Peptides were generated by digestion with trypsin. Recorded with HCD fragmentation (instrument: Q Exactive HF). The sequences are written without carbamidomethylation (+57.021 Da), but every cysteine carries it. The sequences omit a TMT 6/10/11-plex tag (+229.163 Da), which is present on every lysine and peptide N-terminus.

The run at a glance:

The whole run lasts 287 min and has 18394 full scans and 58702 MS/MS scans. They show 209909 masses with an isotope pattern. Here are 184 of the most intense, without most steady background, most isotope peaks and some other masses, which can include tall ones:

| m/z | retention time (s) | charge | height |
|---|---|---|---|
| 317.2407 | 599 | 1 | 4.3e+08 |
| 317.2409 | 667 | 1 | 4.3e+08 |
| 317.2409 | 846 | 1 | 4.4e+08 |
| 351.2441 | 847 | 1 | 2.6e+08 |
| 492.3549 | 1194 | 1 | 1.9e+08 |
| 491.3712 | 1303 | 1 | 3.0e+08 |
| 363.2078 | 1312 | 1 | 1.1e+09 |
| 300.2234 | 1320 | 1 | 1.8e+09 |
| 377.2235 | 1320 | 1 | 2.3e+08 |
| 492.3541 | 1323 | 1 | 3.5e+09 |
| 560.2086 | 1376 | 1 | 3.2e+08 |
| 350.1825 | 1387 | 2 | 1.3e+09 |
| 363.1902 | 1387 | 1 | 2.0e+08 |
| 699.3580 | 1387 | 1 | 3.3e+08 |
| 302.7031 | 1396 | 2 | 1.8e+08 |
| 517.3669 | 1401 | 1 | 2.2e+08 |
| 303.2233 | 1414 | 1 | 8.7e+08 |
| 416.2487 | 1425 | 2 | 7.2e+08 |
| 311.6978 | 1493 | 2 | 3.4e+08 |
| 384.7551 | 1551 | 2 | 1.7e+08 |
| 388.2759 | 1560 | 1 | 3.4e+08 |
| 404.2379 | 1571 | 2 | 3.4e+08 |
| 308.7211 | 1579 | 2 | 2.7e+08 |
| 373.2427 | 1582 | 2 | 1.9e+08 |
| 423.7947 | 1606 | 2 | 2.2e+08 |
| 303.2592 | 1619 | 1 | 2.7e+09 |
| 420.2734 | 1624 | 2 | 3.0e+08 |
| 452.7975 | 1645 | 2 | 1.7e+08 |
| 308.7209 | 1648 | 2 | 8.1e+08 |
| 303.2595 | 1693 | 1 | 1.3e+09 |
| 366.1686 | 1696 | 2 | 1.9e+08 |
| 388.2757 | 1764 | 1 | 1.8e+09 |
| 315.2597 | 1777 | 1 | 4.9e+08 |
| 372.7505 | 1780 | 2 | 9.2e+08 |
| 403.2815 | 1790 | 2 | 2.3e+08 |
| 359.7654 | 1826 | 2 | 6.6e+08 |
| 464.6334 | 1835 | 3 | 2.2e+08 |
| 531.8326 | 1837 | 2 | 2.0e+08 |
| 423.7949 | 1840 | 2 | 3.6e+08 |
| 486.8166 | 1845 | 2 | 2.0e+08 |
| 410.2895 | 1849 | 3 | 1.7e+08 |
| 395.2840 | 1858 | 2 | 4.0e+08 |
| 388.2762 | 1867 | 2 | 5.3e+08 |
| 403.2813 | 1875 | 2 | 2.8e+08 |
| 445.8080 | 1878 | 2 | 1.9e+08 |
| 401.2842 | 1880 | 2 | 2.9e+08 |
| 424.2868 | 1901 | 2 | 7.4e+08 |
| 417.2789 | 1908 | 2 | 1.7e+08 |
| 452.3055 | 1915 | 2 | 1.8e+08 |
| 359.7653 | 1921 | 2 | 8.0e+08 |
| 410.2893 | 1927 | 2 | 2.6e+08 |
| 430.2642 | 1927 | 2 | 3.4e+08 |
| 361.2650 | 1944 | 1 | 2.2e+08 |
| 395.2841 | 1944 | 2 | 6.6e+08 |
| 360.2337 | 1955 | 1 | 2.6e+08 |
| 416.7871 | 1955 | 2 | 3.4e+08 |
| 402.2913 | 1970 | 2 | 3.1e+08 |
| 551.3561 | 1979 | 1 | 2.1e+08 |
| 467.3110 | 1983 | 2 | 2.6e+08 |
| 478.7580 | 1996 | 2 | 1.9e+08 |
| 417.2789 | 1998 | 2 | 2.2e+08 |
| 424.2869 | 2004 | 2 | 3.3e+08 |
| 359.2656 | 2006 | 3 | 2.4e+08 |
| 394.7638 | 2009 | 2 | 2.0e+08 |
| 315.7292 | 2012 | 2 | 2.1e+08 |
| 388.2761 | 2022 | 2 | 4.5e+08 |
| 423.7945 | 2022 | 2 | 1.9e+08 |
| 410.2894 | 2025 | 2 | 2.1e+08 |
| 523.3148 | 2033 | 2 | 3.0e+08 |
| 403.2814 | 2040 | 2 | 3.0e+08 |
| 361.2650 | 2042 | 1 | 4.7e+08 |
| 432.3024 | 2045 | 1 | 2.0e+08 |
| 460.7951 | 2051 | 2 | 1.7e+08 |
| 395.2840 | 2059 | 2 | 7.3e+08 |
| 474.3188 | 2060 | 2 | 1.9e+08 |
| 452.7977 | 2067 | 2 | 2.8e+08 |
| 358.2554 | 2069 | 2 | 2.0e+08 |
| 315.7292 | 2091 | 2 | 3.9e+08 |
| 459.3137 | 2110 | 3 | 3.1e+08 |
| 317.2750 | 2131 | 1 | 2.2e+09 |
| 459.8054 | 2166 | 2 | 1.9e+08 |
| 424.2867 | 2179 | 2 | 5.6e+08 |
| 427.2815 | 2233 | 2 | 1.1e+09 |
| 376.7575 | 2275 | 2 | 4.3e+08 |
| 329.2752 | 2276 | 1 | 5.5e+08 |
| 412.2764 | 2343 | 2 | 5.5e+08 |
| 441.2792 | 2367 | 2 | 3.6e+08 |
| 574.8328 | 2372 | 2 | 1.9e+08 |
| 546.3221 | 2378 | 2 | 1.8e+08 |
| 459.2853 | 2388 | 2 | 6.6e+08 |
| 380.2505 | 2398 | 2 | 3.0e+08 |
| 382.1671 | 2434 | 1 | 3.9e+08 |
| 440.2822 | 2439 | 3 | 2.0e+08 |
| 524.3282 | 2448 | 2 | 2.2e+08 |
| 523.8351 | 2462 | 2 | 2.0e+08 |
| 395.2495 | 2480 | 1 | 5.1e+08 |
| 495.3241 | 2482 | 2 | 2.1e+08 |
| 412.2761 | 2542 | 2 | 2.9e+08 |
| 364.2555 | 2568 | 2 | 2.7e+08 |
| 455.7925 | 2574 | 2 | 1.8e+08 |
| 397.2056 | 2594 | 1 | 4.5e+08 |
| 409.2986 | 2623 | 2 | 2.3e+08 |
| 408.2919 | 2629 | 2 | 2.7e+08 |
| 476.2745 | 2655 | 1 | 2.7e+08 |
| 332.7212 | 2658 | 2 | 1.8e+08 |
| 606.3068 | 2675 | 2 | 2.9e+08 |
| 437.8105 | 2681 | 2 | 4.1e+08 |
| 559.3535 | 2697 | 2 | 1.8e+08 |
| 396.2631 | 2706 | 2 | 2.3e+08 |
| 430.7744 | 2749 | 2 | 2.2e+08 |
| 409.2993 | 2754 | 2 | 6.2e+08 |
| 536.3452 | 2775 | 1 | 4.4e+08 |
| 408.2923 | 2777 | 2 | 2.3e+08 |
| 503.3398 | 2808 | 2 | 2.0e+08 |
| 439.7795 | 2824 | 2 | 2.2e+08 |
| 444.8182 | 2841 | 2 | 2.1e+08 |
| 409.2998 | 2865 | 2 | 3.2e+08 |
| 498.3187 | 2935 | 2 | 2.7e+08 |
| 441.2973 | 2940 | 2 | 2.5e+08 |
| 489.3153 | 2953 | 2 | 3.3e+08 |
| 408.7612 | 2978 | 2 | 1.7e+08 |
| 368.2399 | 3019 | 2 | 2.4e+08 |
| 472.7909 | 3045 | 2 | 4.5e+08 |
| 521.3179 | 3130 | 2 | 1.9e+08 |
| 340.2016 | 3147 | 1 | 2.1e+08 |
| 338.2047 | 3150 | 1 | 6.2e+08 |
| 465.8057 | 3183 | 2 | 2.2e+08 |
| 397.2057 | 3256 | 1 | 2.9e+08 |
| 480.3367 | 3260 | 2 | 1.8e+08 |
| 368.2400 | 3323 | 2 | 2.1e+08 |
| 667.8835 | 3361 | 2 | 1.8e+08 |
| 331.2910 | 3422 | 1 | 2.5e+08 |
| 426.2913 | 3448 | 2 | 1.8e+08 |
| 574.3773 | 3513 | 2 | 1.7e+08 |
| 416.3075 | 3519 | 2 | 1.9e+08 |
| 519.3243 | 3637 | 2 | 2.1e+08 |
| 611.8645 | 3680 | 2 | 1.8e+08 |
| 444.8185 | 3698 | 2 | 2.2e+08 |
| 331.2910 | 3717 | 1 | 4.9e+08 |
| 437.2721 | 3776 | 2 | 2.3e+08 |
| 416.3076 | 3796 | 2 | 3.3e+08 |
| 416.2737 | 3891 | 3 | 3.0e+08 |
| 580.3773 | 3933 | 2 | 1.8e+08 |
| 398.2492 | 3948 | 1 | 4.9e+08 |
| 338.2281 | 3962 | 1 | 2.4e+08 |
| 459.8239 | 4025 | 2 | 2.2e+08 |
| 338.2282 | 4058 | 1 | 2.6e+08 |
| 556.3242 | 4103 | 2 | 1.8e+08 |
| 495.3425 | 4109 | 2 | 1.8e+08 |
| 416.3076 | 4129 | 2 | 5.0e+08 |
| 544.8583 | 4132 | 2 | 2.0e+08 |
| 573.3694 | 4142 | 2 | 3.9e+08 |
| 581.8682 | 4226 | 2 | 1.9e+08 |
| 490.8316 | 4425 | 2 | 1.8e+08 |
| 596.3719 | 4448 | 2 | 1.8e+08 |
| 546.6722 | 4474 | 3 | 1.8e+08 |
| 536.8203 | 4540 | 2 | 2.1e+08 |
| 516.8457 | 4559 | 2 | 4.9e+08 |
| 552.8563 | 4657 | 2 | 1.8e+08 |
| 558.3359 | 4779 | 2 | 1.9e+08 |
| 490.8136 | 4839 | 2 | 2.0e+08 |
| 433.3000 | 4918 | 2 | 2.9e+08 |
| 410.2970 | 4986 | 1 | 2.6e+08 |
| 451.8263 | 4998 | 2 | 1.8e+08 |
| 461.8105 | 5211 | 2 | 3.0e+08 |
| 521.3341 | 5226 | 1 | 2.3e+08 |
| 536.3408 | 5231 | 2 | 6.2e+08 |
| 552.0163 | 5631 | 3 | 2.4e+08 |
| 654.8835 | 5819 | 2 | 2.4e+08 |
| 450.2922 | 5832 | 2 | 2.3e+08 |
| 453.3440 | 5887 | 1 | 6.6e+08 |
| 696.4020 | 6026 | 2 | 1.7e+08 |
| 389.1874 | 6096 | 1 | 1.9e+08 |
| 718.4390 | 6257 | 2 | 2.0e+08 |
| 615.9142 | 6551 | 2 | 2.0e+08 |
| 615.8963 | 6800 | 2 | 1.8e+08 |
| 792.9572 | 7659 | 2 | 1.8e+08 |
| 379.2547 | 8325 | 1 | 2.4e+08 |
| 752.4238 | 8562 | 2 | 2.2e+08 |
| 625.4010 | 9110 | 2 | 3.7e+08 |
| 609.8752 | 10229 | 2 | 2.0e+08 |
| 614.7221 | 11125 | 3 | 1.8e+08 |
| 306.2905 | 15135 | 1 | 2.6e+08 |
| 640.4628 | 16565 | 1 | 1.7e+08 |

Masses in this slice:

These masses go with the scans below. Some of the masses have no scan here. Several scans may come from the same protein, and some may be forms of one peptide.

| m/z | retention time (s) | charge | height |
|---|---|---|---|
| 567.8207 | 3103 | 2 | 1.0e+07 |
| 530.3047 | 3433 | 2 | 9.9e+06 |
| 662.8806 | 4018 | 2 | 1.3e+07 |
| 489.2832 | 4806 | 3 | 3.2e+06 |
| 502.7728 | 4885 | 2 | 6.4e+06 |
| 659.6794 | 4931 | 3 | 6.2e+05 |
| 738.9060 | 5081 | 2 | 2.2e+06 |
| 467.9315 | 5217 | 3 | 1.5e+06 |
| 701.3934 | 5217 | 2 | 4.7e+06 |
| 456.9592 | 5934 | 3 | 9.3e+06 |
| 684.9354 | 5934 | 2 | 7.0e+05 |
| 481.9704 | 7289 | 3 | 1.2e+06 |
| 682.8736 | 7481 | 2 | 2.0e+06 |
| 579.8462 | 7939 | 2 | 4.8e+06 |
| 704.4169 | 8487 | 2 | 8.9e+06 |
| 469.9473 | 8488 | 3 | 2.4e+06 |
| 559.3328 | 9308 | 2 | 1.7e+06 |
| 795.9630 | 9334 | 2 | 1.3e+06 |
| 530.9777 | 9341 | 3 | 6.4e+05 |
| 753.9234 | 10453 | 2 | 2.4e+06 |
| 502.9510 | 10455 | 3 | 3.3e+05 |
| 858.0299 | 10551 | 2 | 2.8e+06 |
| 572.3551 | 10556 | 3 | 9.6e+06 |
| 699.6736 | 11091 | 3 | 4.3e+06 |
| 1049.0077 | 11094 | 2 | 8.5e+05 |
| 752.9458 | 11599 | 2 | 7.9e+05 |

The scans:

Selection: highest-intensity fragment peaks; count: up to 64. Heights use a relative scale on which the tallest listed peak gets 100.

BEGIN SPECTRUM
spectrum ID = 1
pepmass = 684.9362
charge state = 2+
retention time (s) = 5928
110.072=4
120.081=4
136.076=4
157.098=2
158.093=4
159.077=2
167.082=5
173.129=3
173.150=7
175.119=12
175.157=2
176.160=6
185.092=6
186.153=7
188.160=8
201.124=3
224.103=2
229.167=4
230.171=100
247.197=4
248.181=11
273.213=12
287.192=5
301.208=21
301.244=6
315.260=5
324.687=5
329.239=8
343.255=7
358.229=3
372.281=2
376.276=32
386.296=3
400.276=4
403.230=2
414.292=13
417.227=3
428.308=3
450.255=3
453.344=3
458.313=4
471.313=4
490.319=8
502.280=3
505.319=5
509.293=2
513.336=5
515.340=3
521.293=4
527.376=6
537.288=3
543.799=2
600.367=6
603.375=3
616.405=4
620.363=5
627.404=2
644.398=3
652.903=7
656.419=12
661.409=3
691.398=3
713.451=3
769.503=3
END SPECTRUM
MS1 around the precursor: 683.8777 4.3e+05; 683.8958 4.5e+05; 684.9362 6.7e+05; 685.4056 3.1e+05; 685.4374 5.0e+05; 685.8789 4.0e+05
Match: ALLEVTHK (95%)
Peak identities: intact tag 230.171 | y1 376.276 | b1 301.208 | b2 414.292 | b4 656.419 | a1 273.213 | b3 527.376 | y2 513.336 | imm. H 110.072 | a2 386.296 | y4 713.451

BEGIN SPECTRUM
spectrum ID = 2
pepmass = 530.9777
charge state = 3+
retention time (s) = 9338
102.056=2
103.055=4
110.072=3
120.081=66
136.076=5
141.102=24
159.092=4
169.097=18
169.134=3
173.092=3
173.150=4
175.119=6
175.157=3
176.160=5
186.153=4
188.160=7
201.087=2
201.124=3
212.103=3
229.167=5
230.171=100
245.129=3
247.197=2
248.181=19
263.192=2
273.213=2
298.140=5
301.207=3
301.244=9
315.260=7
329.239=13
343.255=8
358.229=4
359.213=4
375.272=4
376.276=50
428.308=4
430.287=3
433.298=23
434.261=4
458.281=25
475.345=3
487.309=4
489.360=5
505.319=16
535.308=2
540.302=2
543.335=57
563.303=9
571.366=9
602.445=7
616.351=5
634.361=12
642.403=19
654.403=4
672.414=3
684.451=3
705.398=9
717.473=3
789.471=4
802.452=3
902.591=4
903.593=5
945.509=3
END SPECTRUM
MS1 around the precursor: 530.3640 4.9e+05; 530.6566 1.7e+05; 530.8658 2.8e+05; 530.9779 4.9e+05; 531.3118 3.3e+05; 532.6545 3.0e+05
Match: VVDVFPAEEK (99%)
Peak identities: intact tag 230.171 | imm. F 120.081 | b3 543.335 | y1 376.276 | int(PA-CO) 141.102 | b4 642.403 | int(PA) 169.097 | y2 505.319 | b1 329.239 | y3 634.361 | y4 705.398 | a1 301.244 | int(PAE) 298.140 | y3-H2O 616.351 | b5 789.471 | b2 428.308 | y2-H2O 487.309 | y5 802.452 | int(AE-CO) 173.092 | int(FP) 245.129 | imm. E 102.056 | int(AE) 201.087

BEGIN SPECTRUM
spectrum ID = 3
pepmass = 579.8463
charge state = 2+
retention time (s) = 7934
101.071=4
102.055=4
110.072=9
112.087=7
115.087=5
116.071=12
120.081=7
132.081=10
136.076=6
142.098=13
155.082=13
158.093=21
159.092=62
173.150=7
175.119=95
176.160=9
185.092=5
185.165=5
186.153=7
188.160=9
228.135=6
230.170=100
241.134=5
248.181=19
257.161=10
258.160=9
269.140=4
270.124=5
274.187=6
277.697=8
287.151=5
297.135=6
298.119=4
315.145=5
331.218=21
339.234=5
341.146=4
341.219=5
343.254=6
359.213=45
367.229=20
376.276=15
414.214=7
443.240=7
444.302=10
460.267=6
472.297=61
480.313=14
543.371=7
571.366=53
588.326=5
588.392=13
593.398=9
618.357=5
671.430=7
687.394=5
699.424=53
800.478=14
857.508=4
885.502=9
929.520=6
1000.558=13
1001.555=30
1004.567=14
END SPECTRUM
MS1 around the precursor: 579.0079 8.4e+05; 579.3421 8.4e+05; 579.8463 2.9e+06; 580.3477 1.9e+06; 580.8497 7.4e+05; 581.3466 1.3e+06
Match: ELVQWVR (99%)
Peak identities: intact tag 230.170 | y1 175.119 | imm. W 159.092 | b2 472.297 | b3 571.366 | b4 699.424 | b1 359.213 | a1 331.218 | y1-NH3 158.093 | y6 800.478 | y2-NH3 257.161 | a2 444.302 | b5 885.502 | a4 671.430 | y3-NH3 443.240 | a3 543.371 | imm. R-NH3 112.087 | int(VQW) 414.214 | int(VQ) 228.135 | y2 274.187 | y3 460.267 | y4 588.326 | y5 687.394 | int(LVQ) 341.219 | int(QW-CO) 287.151 | int(QW) 315.145 | a5 857.508 | imm. E 102.055 | imm. Q 101.071

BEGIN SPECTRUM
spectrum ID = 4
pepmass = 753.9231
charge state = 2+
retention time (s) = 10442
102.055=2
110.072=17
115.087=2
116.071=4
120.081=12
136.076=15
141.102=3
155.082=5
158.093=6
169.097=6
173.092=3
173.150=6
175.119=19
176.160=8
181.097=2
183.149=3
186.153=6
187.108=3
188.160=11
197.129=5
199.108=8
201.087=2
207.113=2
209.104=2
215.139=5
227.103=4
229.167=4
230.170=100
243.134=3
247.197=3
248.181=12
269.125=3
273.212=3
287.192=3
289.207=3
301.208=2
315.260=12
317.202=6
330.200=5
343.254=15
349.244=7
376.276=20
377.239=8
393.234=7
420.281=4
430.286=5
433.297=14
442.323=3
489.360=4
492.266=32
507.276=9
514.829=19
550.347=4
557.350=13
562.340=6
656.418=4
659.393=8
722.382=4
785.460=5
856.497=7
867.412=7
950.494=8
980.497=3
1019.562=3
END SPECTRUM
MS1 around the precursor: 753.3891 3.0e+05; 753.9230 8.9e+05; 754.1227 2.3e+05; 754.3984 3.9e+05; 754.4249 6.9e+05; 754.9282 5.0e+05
Match: IVDVEAYALER (99%)
Peak identities: intact tag 230.170 | y1 175.119 | imm. Y 136.076 | b1 343.254 | b3 557.350 | a1 315.260 | y8 950.494 | b6 856.497 | y1-NH3 158.093 | b5 785.460 | b4 656.418 | y6 722.382 | b2 442.323 | b7 1019.562 | imm. E 102.055

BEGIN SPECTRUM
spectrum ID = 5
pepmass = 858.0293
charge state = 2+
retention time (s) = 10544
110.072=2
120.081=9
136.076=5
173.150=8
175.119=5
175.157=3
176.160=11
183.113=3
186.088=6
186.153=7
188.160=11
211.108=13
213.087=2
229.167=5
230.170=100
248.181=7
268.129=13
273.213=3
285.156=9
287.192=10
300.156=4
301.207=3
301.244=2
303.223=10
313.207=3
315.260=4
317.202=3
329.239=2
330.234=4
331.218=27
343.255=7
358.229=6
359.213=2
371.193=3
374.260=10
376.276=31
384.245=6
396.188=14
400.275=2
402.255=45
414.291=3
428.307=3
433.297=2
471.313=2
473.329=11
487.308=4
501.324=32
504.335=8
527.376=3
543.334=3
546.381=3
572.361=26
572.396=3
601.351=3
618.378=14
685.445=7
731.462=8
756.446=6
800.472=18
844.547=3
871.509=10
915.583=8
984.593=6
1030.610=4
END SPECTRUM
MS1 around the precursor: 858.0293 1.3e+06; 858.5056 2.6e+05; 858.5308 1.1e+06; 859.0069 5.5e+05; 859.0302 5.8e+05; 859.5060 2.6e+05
Match: TAVAIDAIINQK (99%)
Peak identities: intact tag 230.170 | b2 402.255 | b3 501.324 | y1 376.276 | b1 331.218 | b4 572.361 | b6 800.472 | y3 618.378 | a3 473.329 | a2 374.260 | b7 871.509 | a1 303.223 | y6 915.583 | y4 731.462 | y2 504.335 | b5 685.445 | b8 984.593 | b2-H2O 384.245 | int(AID) 300.156 | y2-NH3 487.308 | y7 1030.610 | y5 844.547 | y3-NH3 601.351 | int(AIDA) 371.193

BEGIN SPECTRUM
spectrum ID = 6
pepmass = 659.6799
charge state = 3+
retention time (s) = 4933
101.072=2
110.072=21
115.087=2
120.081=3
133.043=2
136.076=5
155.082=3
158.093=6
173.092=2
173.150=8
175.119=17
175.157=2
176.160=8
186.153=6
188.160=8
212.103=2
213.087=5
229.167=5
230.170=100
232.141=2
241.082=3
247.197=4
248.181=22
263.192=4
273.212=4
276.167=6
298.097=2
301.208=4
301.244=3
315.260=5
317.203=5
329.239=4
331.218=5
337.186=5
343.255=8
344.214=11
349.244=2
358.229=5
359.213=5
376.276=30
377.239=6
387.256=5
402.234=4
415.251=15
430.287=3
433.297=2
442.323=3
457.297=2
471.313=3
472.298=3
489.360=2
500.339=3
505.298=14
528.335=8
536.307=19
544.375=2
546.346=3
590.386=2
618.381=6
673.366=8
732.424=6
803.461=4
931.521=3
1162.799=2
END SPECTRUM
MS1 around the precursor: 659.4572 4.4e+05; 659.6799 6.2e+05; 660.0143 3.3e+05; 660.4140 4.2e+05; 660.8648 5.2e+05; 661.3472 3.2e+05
Match: FQINAQNCVHCK (99%)
Peak identities: intact tag 230.170 | y1 376.276 | imm. H 110.072 | y2 536.307 | b2 505.298 | y3 673.366 | b3 618.381 | b4 732.424 | b1 377.239 | y3²⁺ 337.186 | b5 803.461 | b6 931.521 | imm. F 120.081 | imm. C(cam) 133.043 | a1 349.244 | imm. Q 101.072 | a3 590.386

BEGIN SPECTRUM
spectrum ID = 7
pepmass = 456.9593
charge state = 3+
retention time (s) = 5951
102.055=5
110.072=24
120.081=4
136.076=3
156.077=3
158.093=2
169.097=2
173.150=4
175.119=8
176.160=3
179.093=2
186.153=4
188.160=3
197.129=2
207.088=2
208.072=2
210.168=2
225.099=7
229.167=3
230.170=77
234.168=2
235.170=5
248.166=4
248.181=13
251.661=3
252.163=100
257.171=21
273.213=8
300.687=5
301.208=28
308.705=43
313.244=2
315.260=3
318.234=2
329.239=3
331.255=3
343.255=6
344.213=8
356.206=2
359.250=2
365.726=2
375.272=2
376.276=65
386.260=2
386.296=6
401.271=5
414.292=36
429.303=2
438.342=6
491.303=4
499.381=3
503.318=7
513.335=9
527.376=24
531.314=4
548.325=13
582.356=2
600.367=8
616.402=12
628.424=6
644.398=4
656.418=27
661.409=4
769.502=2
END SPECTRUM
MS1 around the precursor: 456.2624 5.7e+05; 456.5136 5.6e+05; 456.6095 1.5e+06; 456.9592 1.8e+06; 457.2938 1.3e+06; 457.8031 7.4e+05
Same neutral mass as scan 1, at another charge and at about the same time. The peaks in common include that scan's b1, b2, b3, b4, y1 and y2.
Match: ALLEVTHK (95%)
Peak identities: intact tag 230.170 | y1 376.276 | b2 414.292 | b1 301.208 | b4 656.418 | b3 527.376 | imm. H 110.072 | y2²⁺ 257.171 | y2 513.335 | a1 273.213 | a4 628.424 | a2 386.296 | imm. E 102.055 | a3 499.381 | y1-NH3 359.250

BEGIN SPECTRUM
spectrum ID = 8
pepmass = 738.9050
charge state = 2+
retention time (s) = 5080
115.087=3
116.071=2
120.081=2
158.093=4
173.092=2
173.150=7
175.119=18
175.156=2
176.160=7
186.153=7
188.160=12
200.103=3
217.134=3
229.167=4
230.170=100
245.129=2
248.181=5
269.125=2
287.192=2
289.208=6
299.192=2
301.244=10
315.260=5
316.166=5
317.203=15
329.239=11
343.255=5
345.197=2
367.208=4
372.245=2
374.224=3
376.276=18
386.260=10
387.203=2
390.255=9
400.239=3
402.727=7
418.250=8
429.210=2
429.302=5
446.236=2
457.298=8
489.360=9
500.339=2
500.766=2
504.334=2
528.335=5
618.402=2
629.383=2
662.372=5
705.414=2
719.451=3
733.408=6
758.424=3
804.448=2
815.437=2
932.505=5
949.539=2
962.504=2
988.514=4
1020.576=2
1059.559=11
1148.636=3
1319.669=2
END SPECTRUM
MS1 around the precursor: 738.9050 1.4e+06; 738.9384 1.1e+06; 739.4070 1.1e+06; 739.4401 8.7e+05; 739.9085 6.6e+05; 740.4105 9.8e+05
Match: STPFAAQVAAER (99%)
Peak identities: intact tag 230.170 | y1 175.119 | b1 317.203 | y10 1059.559 | a2 390.255 | b2 418.250 | a1 289.208 | b5 733.408 | b4 662.372 | b7 932.505 | int(PFA) 316.166 | y1-NH3 158.093 | b2-H2O 400.239 | b6 804.448 | y4 446.236 | y8 815.437 | y9 962.504 | imm. F 120.081 | int(PFAA) 387.203 | y4-NH3 429.210 | a5 705.414
Probable second peptide in the scan: VGAATETELK (2+, m/z 738.94): y1 376.276 | b2 386.260 | b3 457.298 | y2 489.360 | b4 528.335 | y3 618.402 | b5 629.383 | y4 719.451 | b6 758.424 | y6 949.539 | b8 988.514 | y7 1020.576 | y9 1148.636

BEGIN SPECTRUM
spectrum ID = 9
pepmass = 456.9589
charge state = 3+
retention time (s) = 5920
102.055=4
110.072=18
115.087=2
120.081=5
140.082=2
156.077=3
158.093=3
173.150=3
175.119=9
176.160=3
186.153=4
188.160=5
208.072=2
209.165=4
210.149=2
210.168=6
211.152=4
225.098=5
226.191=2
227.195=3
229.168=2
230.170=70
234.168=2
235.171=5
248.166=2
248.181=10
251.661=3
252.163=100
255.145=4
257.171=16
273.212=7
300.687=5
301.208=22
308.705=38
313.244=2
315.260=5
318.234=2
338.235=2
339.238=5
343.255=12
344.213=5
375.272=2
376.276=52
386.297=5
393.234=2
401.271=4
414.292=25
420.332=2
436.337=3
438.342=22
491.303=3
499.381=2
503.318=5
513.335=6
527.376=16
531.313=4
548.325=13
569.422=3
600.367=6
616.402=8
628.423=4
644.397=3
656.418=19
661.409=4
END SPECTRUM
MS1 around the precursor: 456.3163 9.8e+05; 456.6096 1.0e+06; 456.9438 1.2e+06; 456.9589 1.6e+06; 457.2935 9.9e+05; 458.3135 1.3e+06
Same precursor as scan 7. The peaks in common include that scan's b1, b2, b3, b4, y1, y2 and y2²⁺.
Match: ALLEVTHK (98%)
Peak identities: intact tag 230.170 | y1 376.276 | b2 414.292 | b1 301.208 | b4 656.418 | imm. H 110.072 | y2²⁺ 257.171 | b3 527.376 | a1 273.212 | y2 513.335 | a2 386.297 | imm. E 102.055 | a4 628.423 | a3 499.381

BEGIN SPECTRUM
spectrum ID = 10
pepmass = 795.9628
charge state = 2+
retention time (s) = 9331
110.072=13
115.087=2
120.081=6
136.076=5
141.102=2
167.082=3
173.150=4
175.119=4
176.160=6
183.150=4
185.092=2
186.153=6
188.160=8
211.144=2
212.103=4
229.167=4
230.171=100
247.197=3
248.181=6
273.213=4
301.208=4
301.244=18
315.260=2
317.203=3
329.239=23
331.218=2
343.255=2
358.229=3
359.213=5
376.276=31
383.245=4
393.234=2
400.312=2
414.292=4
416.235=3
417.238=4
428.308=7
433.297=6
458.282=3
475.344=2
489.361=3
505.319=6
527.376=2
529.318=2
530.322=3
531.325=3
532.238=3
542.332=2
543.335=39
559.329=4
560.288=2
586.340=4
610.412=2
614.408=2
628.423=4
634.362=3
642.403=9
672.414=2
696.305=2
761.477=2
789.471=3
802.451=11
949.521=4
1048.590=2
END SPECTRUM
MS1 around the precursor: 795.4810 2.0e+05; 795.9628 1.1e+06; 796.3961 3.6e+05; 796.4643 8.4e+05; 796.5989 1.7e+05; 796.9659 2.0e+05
The same neutral mass as scan 2, in a different charge state and at about the same time. The peaks in common include scan 2's b2, b3, b4, b5, y1, y2, y3 and y5.
Match: VVDVFPAEEK (99%)
Peak identities: intact tag 230.171 | b3 543.335 | y1 376.276 | b1 329.239 | a1 301.244 | y5 802.451 | b4 642.403 | b2 428.308 | y2 505.319 | imm. F 120.081 | y6 949.521 | b5 789.471 | y3 634.362 | y7 1048.590 | a2 400.312 | a4 614.408 | a5 761.477

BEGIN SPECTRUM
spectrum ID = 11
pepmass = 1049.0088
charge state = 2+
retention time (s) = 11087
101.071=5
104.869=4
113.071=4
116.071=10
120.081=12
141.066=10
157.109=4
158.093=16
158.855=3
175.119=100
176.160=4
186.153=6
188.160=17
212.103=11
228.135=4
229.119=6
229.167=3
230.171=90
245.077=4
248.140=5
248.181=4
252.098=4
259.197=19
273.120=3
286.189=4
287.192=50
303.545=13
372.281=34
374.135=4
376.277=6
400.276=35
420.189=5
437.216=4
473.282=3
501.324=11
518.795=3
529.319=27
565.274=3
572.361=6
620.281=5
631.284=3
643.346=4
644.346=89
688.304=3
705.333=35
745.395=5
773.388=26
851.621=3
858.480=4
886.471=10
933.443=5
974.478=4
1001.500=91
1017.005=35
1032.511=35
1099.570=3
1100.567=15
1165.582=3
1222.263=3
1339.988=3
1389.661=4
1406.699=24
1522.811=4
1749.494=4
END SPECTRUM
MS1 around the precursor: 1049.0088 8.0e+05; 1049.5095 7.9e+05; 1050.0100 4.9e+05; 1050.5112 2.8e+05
Match: GLEDELDVVEGM(ox)QFDR (99%)
Peak identities: y1 175.119 | b7 1001.500 | intact tag 230.171 | b4 644.346 | b1 287.192 | y6-CH4SO 705.333 | b2 400.276 | precursor-CH4SO²⁺ 1017.005 | y9-CH4SO 1032.511 | a2 372.281 | b3 529.319 | b5 773.388 | a1 259.197 | y1-NH3 158.093 | b8 1100.567 | imm. F 120.081 | a3 501.324 | b6 886.471 | int(LD) 229.119 | a5 745.395 | y8-CH4SO 933.443 | imm. Q 101.071 | y3-NH3 420.189 | y3 437.216 | y12-CH4SO 1389.661 | int(ED) 245.077 | y1-H2O 157.109 | a6 858.480 | y4 565.274 | y2-NH3 273.120

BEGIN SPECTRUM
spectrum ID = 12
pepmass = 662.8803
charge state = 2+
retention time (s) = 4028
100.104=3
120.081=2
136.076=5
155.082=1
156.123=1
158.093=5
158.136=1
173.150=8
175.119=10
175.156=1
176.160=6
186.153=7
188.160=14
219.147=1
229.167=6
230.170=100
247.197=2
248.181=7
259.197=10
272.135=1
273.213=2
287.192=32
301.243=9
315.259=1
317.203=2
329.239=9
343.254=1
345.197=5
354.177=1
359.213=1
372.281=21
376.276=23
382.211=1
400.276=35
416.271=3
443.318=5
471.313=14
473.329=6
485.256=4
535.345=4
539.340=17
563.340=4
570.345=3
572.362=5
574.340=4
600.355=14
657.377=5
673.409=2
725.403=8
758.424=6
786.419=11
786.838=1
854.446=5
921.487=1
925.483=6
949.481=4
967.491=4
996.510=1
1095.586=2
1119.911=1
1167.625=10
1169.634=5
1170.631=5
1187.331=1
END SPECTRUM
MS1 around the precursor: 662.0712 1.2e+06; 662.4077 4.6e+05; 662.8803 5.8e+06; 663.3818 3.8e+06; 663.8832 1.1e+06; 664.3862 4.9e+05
Match: GLAEGEYK (99%)
Peak identities: intact tag 230.170 | b2 400.276 | b1 287.192 | y1 376.276 | a2 372.281 | y2 539.340 | b3 471.313 | b4 600.355 | b6 786.419 | a1 259.197 | y4 725.403 | y6 925.483 | a6 758.424 | b5 657.377 | imm. Y 136.076 | a4 572.362 | y5 854.446 | a3 443.318 | b7 949.481 | a7 921.487

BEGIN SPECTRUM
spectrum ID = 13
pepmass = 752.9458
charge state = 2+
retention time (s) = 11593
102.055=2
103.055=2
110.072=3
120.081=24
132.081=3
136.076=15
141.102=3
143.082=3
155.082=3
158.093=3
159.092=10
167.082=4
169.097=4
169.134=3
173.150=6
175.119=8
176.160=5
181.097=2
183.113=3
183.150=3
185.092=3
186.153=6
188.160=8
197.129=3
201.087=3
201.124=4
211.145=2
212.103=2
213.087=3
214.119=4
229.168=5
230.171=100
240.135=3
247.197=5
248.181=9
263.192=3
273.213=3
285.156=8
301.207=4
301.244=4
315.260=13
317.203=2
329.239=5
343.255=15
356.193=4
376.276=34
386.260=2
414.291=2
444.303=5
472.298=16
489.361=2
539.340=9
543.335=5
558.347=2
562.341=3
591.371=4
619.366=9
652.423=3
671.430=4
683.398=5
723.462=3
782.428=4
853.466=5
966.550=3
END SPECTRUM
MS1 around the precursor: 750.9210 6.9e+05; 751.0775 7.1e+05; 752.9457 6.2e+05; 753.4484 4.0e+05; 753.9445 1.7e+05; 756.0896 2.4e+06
Match: LEFYALYK (99%)
Peak identities: intact tag 230.171 | y1 376.276 | imm. F 120.081 | b2 472.298 | b1 343.255 | imm. Y 136.076 | a1 315.260 | b3 619.366 | y2 539.340 | a2 444.303 | b5 853.466 | b4 782.428 | a3 591.371 | b6 966.550 | y3 652.423 | y4 723.462 | imm. E 102.055

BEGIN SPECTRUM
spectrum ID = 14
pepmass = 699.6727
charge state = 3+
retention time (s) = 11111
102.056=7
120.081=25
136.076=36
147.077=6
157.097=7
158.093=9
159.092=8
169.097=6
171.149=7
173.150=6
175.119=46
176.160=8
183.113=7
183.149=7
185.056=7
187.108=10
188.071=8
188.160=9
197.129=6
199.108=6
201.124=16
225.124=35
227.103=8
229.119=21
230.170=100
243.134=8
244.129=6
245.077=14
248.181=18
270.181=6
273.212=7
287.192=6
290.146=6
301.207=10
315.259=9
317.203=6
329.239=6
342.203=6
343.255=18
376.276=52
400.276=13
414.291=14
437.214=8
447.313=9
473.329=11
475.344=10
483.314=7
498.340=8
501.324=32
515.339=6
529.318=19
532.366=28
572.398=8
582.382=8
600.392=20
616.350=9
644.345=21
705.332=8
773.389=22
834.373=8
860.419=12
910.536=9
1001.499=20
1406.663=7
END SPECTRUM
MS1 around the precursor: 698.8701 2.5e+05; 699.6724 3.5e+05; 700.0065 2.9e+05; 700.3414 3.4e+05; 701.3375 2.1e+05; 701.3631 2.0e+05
The same neutral mass as scan 11, at another charge and at about the same time. Recurring here: that scan's b1, b2, b3, b4, b5, b7, y1 and y3.
Match: GLEDELDVVEGM(ox)QFDR (99%)
Peak identities: intact tag 230.170 | y1 175.119 | a3 501.324 | imm. F 120.081 | b5 773.389 | b4 644.345 | b7 1001.499 | b3 529.318 | b2 400.276 | a4 616.350 | y1-NH3 158.093 | y6-CH4SO 705.332 | y3 437.214 | y7-CH4SO 834.373 | imm. E 102.056 | y2 290.146 | b1 287.192

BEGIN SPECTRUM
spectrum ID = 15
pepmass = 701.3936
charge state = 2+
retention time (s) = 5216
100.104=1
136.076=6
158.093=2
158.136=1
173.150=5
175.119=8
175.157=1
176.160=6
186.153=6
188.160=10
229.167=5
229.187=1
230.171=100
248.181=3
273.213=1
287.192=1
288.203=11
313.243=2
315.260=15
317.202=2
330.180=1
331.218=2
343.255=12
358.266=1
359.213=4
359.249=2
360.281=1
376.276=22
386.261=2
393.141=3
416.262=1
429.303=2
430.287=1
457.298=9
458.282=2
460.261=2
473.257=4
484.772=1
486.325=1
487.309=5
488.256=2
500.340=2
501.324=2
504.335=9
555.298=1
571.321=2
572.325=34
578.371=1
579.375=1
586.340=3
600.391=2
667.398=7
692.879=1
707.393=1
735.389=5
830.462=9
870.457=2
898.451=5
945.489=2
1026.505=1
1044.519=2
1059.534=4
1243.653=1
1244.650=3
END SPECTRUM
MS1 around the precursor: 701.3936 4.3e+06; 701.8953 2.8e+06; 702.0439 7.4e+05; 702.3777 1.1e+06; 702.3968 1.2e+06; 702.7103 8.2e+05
Match: INDYYQK (99%)
Peak identities: intact tag 230.171 | b3 572.325 | y1 376.276 | a1 315.260 | b1 343.255 | y2 504.335 | y4 830.462 | b2 457.298 | y3 667.398 | imm. Y 136.076 | b4 735.389 | b5 898.451 | y2-NH3 487.309 | y6 1059.534 | int(NDY) 393.141 | a5 870.457 | a2 429.303 | y5 945.489 | y1-NH3 359.249 | a4 707.393 | b6 1026.505 | precursor-NH3²⁺ 692.879 | b3-NH3 555.298 | y1-H2O 358.266 | y2-H2O 486.325

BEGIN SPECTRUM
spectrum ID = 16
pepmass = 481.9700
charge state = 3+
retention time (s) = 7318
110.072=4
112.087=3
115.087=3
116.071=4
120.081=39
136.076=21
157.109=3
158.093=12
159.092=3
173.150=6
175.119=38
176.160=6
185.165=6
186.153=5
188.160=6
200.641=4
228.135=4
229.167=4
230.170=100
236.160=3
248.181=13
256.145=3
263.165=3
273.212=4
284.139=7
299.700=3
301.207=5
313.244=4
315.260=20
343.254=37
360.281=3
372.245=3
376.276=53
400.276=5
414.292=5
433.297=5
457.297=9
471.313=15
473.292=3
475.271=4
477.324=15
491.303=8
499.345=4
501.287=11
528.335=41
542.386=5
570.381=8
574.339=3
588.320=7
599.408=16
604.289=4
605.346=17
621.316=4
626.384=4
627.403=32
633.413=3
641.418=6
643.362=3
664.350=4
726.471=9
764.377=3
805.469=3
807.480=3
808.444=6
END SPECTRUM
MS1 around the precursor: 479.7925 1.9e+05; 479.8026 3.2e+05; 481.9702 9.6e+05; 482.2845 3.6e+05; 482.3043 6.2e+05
Match: LQGVVINDK (99%)
Peak identities: intact tag 230.170 | y1 376.276 | b3 528.335 | b1 343.254 | b4 627.403 | a1 315.260 | y3 605.346 | a4 599.408 | b2 471.313 | b5 726.471 | y2 491.303 | y3-NH3 588.320 | y2-H2O 473.292

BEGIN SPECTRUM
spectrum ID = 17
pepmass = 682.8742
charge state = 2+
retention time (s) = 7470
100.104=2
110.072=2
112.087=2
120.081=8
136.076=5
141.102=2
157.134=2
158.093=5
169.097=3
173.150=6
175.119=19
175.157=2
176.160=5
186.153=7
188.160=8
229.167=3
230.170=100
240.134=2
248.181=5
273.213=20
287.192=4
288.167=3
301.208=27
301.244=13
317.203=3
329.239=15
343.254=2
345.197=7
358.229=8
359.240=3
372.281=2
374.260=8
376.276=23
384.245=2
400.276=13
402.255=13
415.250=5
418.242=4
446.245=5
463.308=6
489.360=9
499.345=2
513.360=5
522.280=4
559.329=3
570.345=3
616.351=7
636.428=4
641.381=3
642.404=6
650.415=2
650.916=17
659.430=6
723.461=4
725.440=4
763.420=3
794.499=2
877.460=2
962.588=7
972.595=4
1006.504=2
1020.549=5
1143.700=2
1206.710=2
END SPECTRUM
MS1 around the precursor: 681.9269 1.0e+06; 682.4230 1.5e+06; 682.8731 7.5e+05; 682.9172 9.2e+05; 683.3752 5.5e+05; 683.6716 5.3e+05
Match: DTLGFNEALR (99%)
Peak identities: intact tag 230.170 | y1 175.119 | imm. F 120.081 | b4 616.351 | b1 345.197 | b2 446.245 | y1-NH3 158.093 | y9 1020.549 | y3 359.240 | b3 559.329 | b5 763.420 | a1 317.203 | b7 1006.504 | b6 877.460 | imm. R-NH3 112.087

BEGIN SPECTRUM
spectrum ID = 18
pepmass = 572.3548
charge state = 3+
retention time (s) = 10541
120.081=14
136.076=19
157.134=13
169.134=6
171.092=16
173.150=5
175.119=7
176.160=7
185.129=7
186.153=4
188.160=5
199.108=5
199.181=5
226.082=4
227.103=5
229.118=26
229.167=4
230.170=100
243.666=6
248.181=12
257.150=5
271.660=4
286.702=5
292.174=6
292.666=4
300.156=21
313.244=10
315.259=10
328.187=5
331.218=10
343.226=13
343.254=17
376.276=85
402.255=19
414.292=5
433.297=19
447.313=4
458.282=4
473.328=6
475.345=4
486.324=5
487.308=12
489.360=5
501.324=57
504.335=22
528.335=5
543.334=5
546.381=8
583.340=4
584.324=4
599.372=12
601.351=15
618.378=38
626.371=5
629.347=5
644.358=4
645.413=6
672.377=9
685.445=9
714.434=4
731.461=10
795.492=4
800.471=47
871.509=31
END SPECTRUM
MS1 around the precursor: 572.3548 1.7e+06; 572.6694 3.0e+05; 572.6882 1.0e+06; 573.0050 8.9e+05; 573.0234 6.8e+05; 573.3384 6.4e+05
The same neutral mass as scan 5, at another charge and at about the same time. Recurring here: that scan's b3, b5, b6, b7, y1, y2, y3 and y4.
Match: TAVAIDAIINQK (99%)
Peak identities: intact tag 230.170 | y1 376.276 | b3 501.324 | b6 800.471 | y3 618.378 | b7 871.509 | int(ID) 229.118 | y2 504.335 | int(AID) 300.156 | b2 402.255 | y3-NH3 601.351 | int(AI-CO) 157.134 | y2-NH3 487.308 | b1 331.218 | y4 731.461 | b5 685.445 | int(AI) 185.129 | a3 473.328 | y2-H2O 486.324 | y4-NH3 714.434

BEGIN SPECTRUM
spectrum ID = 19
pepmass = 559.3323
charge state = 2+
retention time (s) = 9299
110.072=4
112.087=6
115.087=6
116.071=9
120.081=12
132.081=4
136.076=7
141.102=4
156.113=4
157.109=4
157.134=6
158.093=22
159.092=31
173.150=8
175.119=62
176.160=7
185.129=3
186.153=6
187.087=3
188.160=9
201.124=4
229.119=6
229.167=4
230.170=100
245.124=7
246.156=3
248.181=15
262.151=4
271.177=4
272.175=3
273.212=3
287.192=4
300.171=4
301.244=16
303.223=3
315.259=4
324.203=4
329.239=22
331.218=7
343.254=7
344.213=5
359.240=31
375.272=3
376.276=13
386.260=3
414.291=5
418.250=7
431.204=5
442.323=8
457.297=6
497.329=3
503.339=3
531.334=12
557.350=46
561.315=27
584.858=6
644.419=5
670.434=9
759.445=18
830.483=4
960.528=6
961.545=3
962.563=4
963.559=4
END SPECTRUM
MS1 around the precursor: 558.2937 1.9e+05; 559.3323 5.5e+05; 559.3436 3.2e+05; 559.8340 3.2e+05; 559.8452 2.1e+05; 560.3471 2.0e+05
Match: VIDIWSR (85%); alternatively other (15%)
Peak identities: intact tag 230.170 | y1 175.119 | b3 557.350 | imm. W 159.092 | y4 561.315 | b1 329.239 | y1-NH3 158.093 | a1 301.244 | b4 670.434 | b2 442.323 | y2-NH3 245.124 | imm. R-NH3 112.087 | y3-NH3 431.204 | y1-H2O 157.109 | y2 262.151
Probable second peptide in the scan: TSLLDALR (2+, m/z 559.34): y3 359.240 | b2 418.250 | b3 531.334 | b4 644.419 | b5 759.445 | b6 830.483

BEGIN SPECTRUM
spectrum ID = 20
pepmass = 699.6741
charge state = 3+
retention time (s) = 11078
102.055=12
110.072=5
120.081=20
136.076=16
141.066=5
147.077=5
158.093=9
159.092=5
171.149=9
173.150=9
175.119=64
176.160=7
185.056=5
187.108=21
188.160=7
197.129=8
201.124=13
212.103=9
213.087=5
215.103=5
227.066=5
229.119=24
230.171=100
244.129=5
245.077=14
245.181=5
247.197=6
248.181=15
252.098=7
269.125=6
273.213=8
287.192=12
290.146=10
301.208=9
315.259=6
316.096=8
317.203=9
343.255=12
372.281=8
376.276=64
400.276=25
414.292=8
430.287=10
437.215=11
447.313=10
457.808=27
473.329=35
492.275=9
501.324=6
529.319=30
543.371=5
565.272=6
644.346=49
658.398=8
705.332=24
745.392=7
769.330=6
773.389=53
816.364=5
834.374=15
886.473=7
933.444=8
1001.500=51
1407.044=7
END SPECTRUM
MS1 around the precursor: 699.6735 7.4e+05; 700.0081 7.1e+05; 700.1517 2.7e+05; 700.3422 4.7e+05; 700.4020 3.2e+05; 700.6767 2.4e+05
The same neutral mass as scan 11, at another charge and at about the same time. The peaks in common include that scan's b3, b4, b5, b6, b7, y1, y3 and y4.
Match: GLEDELDVVEGM(ox)QFDR (99%)
Peak identities: intact tag 230.171 | y1 175.119 | b5 773.389 | b7 1001.500 | b4 644.346 | b3 529.319 | b2 400.276 | y6-CH4SO 705.332 | imm. F 120.081 | y7-CH4SO 834.374 | imm. E 102.055 | b1 287.192 | y3 437.215 | y2 290.146 | y1-NH3 158.093 | a2 372.281 | y8-CH4SO 933.444 | a5 745.392 | b6 886.473 | y6 769.330 | a3 501.324 | y4 565.272

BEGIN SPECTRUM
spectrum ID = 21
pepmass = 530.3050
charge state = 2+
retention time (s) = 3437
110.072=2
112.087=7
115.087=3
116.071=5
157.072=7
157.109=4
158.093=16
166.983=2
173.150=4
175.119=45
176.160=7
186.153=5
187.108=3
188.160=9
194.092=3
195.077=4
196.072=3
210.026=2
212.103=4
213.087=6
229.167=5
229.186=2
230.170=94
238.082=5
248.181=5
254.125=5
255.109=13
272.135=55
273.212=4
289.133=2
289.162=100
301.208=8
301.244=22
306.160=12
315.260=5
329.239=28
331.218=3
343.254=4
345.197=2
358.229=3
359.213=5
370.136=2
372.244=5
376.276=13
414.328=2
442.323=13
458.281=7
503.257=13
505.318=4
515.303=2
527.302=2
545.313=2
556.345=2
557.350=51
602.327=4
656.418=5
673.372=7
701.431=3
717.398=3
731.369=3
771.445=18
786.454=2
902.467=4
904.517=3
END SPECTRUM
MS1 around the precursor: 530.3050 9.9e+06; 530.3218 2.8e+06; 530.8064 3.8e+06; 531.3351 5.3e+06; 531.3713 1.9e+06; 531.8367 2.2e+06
Match: VLDVDNR (98%)
Peak identities: y2 289.162 | intact tag 230.170 | y2-NH3 272.135 | b3 557.350 | y1 175.119 | b1 329.239 | a1 301.244 | b5 771.445 | y1-NH3 158.093 | y4 503.257 | b2 442.323 | imm. R-NH3 112.087 | b4 656.418 | y1-H2O 157.109 | y6 731.369 | a2 414.328

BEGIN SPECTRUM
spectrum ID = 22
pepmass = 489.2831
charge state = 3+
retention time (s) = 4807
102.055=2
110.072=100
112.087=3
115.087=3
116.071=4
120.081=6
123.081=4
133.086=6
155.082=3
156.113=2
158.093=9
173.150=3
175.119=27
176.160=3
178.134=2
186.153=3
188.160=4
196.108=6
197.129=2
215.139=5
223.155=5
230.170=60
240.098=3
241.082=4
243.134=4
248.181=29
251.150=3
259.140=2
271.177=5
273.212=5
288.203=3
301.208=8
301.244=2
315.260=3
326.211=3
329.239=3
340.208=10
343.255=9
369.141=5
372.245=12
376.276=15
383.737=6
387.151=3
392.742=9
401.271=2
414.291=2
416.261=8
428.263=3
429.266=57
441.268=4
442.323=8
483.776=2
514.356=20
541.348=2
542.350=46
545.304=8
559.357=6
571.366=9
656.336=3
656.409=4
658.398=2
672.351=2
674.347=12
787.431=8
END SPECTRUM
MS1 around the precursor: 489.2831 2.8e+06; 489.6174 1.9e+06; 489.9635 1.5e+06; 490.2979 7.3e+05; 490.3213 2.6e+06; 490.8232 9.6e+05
Match: AAGLHIEEQLR (99%)
Peak identities: imm. H 110.072 | intact tag 230.170 | b3 429.266 | b4 542.350 | y1 175.119 | a4 514.356 | y5 674.347 | b2 372.245 | b5²⁺ 340.208 | y1-NH3 158.093 | b1 301.208 | y4 545.304 | y3 416.261 | y6 787.431 | int(EEQ-H2O) 369.141 | int(IE-CO) 215.139 | int(LH-CO) 223.155 | a1 273.212 | y2-NH3 271.177 | int(IE) 243.134 | int(EEQ) 387.151 | imm. R-NH3 112.087 | int(LH) 251.150 | y5-H2O 656.336 | y2 288.203 | imm. E 102.055 | a3 401.271

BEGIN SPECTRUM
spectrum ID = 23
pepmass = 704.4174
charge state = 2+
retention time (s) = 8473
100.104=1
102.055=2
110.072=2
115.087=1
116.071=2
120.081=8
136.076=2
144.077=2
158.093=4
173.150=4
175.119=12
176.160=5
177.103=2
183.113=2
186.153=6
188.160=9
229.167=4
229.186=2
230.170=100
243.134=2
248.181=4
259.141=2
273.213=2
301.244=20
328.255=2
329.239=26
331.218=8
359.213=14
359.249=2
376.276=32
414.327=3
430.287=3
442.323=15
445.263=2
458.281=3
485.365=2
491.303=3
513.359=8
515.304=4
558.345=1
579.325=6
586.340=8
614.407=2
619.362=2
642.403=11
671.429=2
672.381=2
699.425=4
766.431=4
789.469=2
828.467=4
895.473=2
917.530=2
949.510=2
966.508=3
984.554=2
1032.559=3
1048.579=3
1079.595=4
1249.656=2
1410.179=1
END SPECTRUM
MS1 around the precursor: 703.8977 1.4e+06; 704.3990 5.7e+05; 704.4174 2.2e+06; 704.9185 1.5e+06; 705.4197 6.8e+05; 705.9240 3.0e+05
Match: VLAEFQDK (99%)
Peak identities: intact tag 230.170 | y1 376.276 | b1 329.239 | a1 301.244 | b2 442.323 | b4 642.403 | imm. F 120.081 | b3 513.359 | y7 1079.595 | y4 766.431 | y2 491.303 | b7 1032.559 | y6 966.508 | a2 414.327 | y3 619.362 | a4 614.407 | y1-NH3 359.249 | imm. E 102.055 | y5 895.473 | b5 789.469 | b6 917.530 | a3 485.365

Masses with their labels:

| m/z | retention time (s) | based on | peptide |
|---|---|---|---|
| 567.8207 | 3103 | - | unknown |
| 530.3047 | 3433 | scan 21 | VLDVDNR |
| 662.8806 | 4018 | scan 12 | GLAEGEYK |
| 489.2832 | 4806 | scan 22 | AAGLHIEEQLR |
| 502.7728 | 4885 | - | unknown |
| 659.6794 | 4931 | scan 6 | FQINAQNCVHCK |
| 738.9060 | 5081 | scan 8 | STPFAAQVAAER |
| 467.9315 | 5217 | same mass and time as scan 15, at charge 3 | INDYYQK |
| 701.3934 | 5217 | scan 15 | INDYYQK |
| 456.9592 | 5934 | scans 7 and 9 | ALLEVTHK |
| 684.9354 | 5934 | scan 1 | ALLEVTHK |
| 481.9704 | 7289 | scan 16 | LQGVVINDK |
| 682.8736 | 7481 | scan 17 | DTLGFNEALR |
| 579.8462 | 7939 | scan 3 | ELVQWVR |
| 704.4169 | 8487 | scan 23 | VLAEFQDK |
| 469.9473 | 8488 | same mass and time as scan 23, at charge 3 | VLAEFQDK |
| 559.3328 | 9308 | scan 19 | VIDIWSR |
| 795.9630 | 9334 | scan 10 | VVDVFPAEEK |
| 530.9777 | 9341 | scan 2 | VVDVFPAEEK |
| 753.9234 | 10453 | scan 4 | IVDVEAYALER |
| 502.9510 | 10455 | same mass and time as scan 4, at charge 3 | IVDVEAYALER |
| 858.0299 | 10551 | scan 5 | TAVAIDAIINQK |
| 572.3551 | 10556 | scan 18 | TAVAIDAIINQK |
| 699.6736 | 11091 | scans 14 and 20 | GLEDELDVVEGM(ox)QFDR |
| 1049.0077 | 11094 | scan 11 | GLEDELDVVEGM(ox)QFDR |
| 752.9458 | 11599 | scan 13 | LEFYALYK |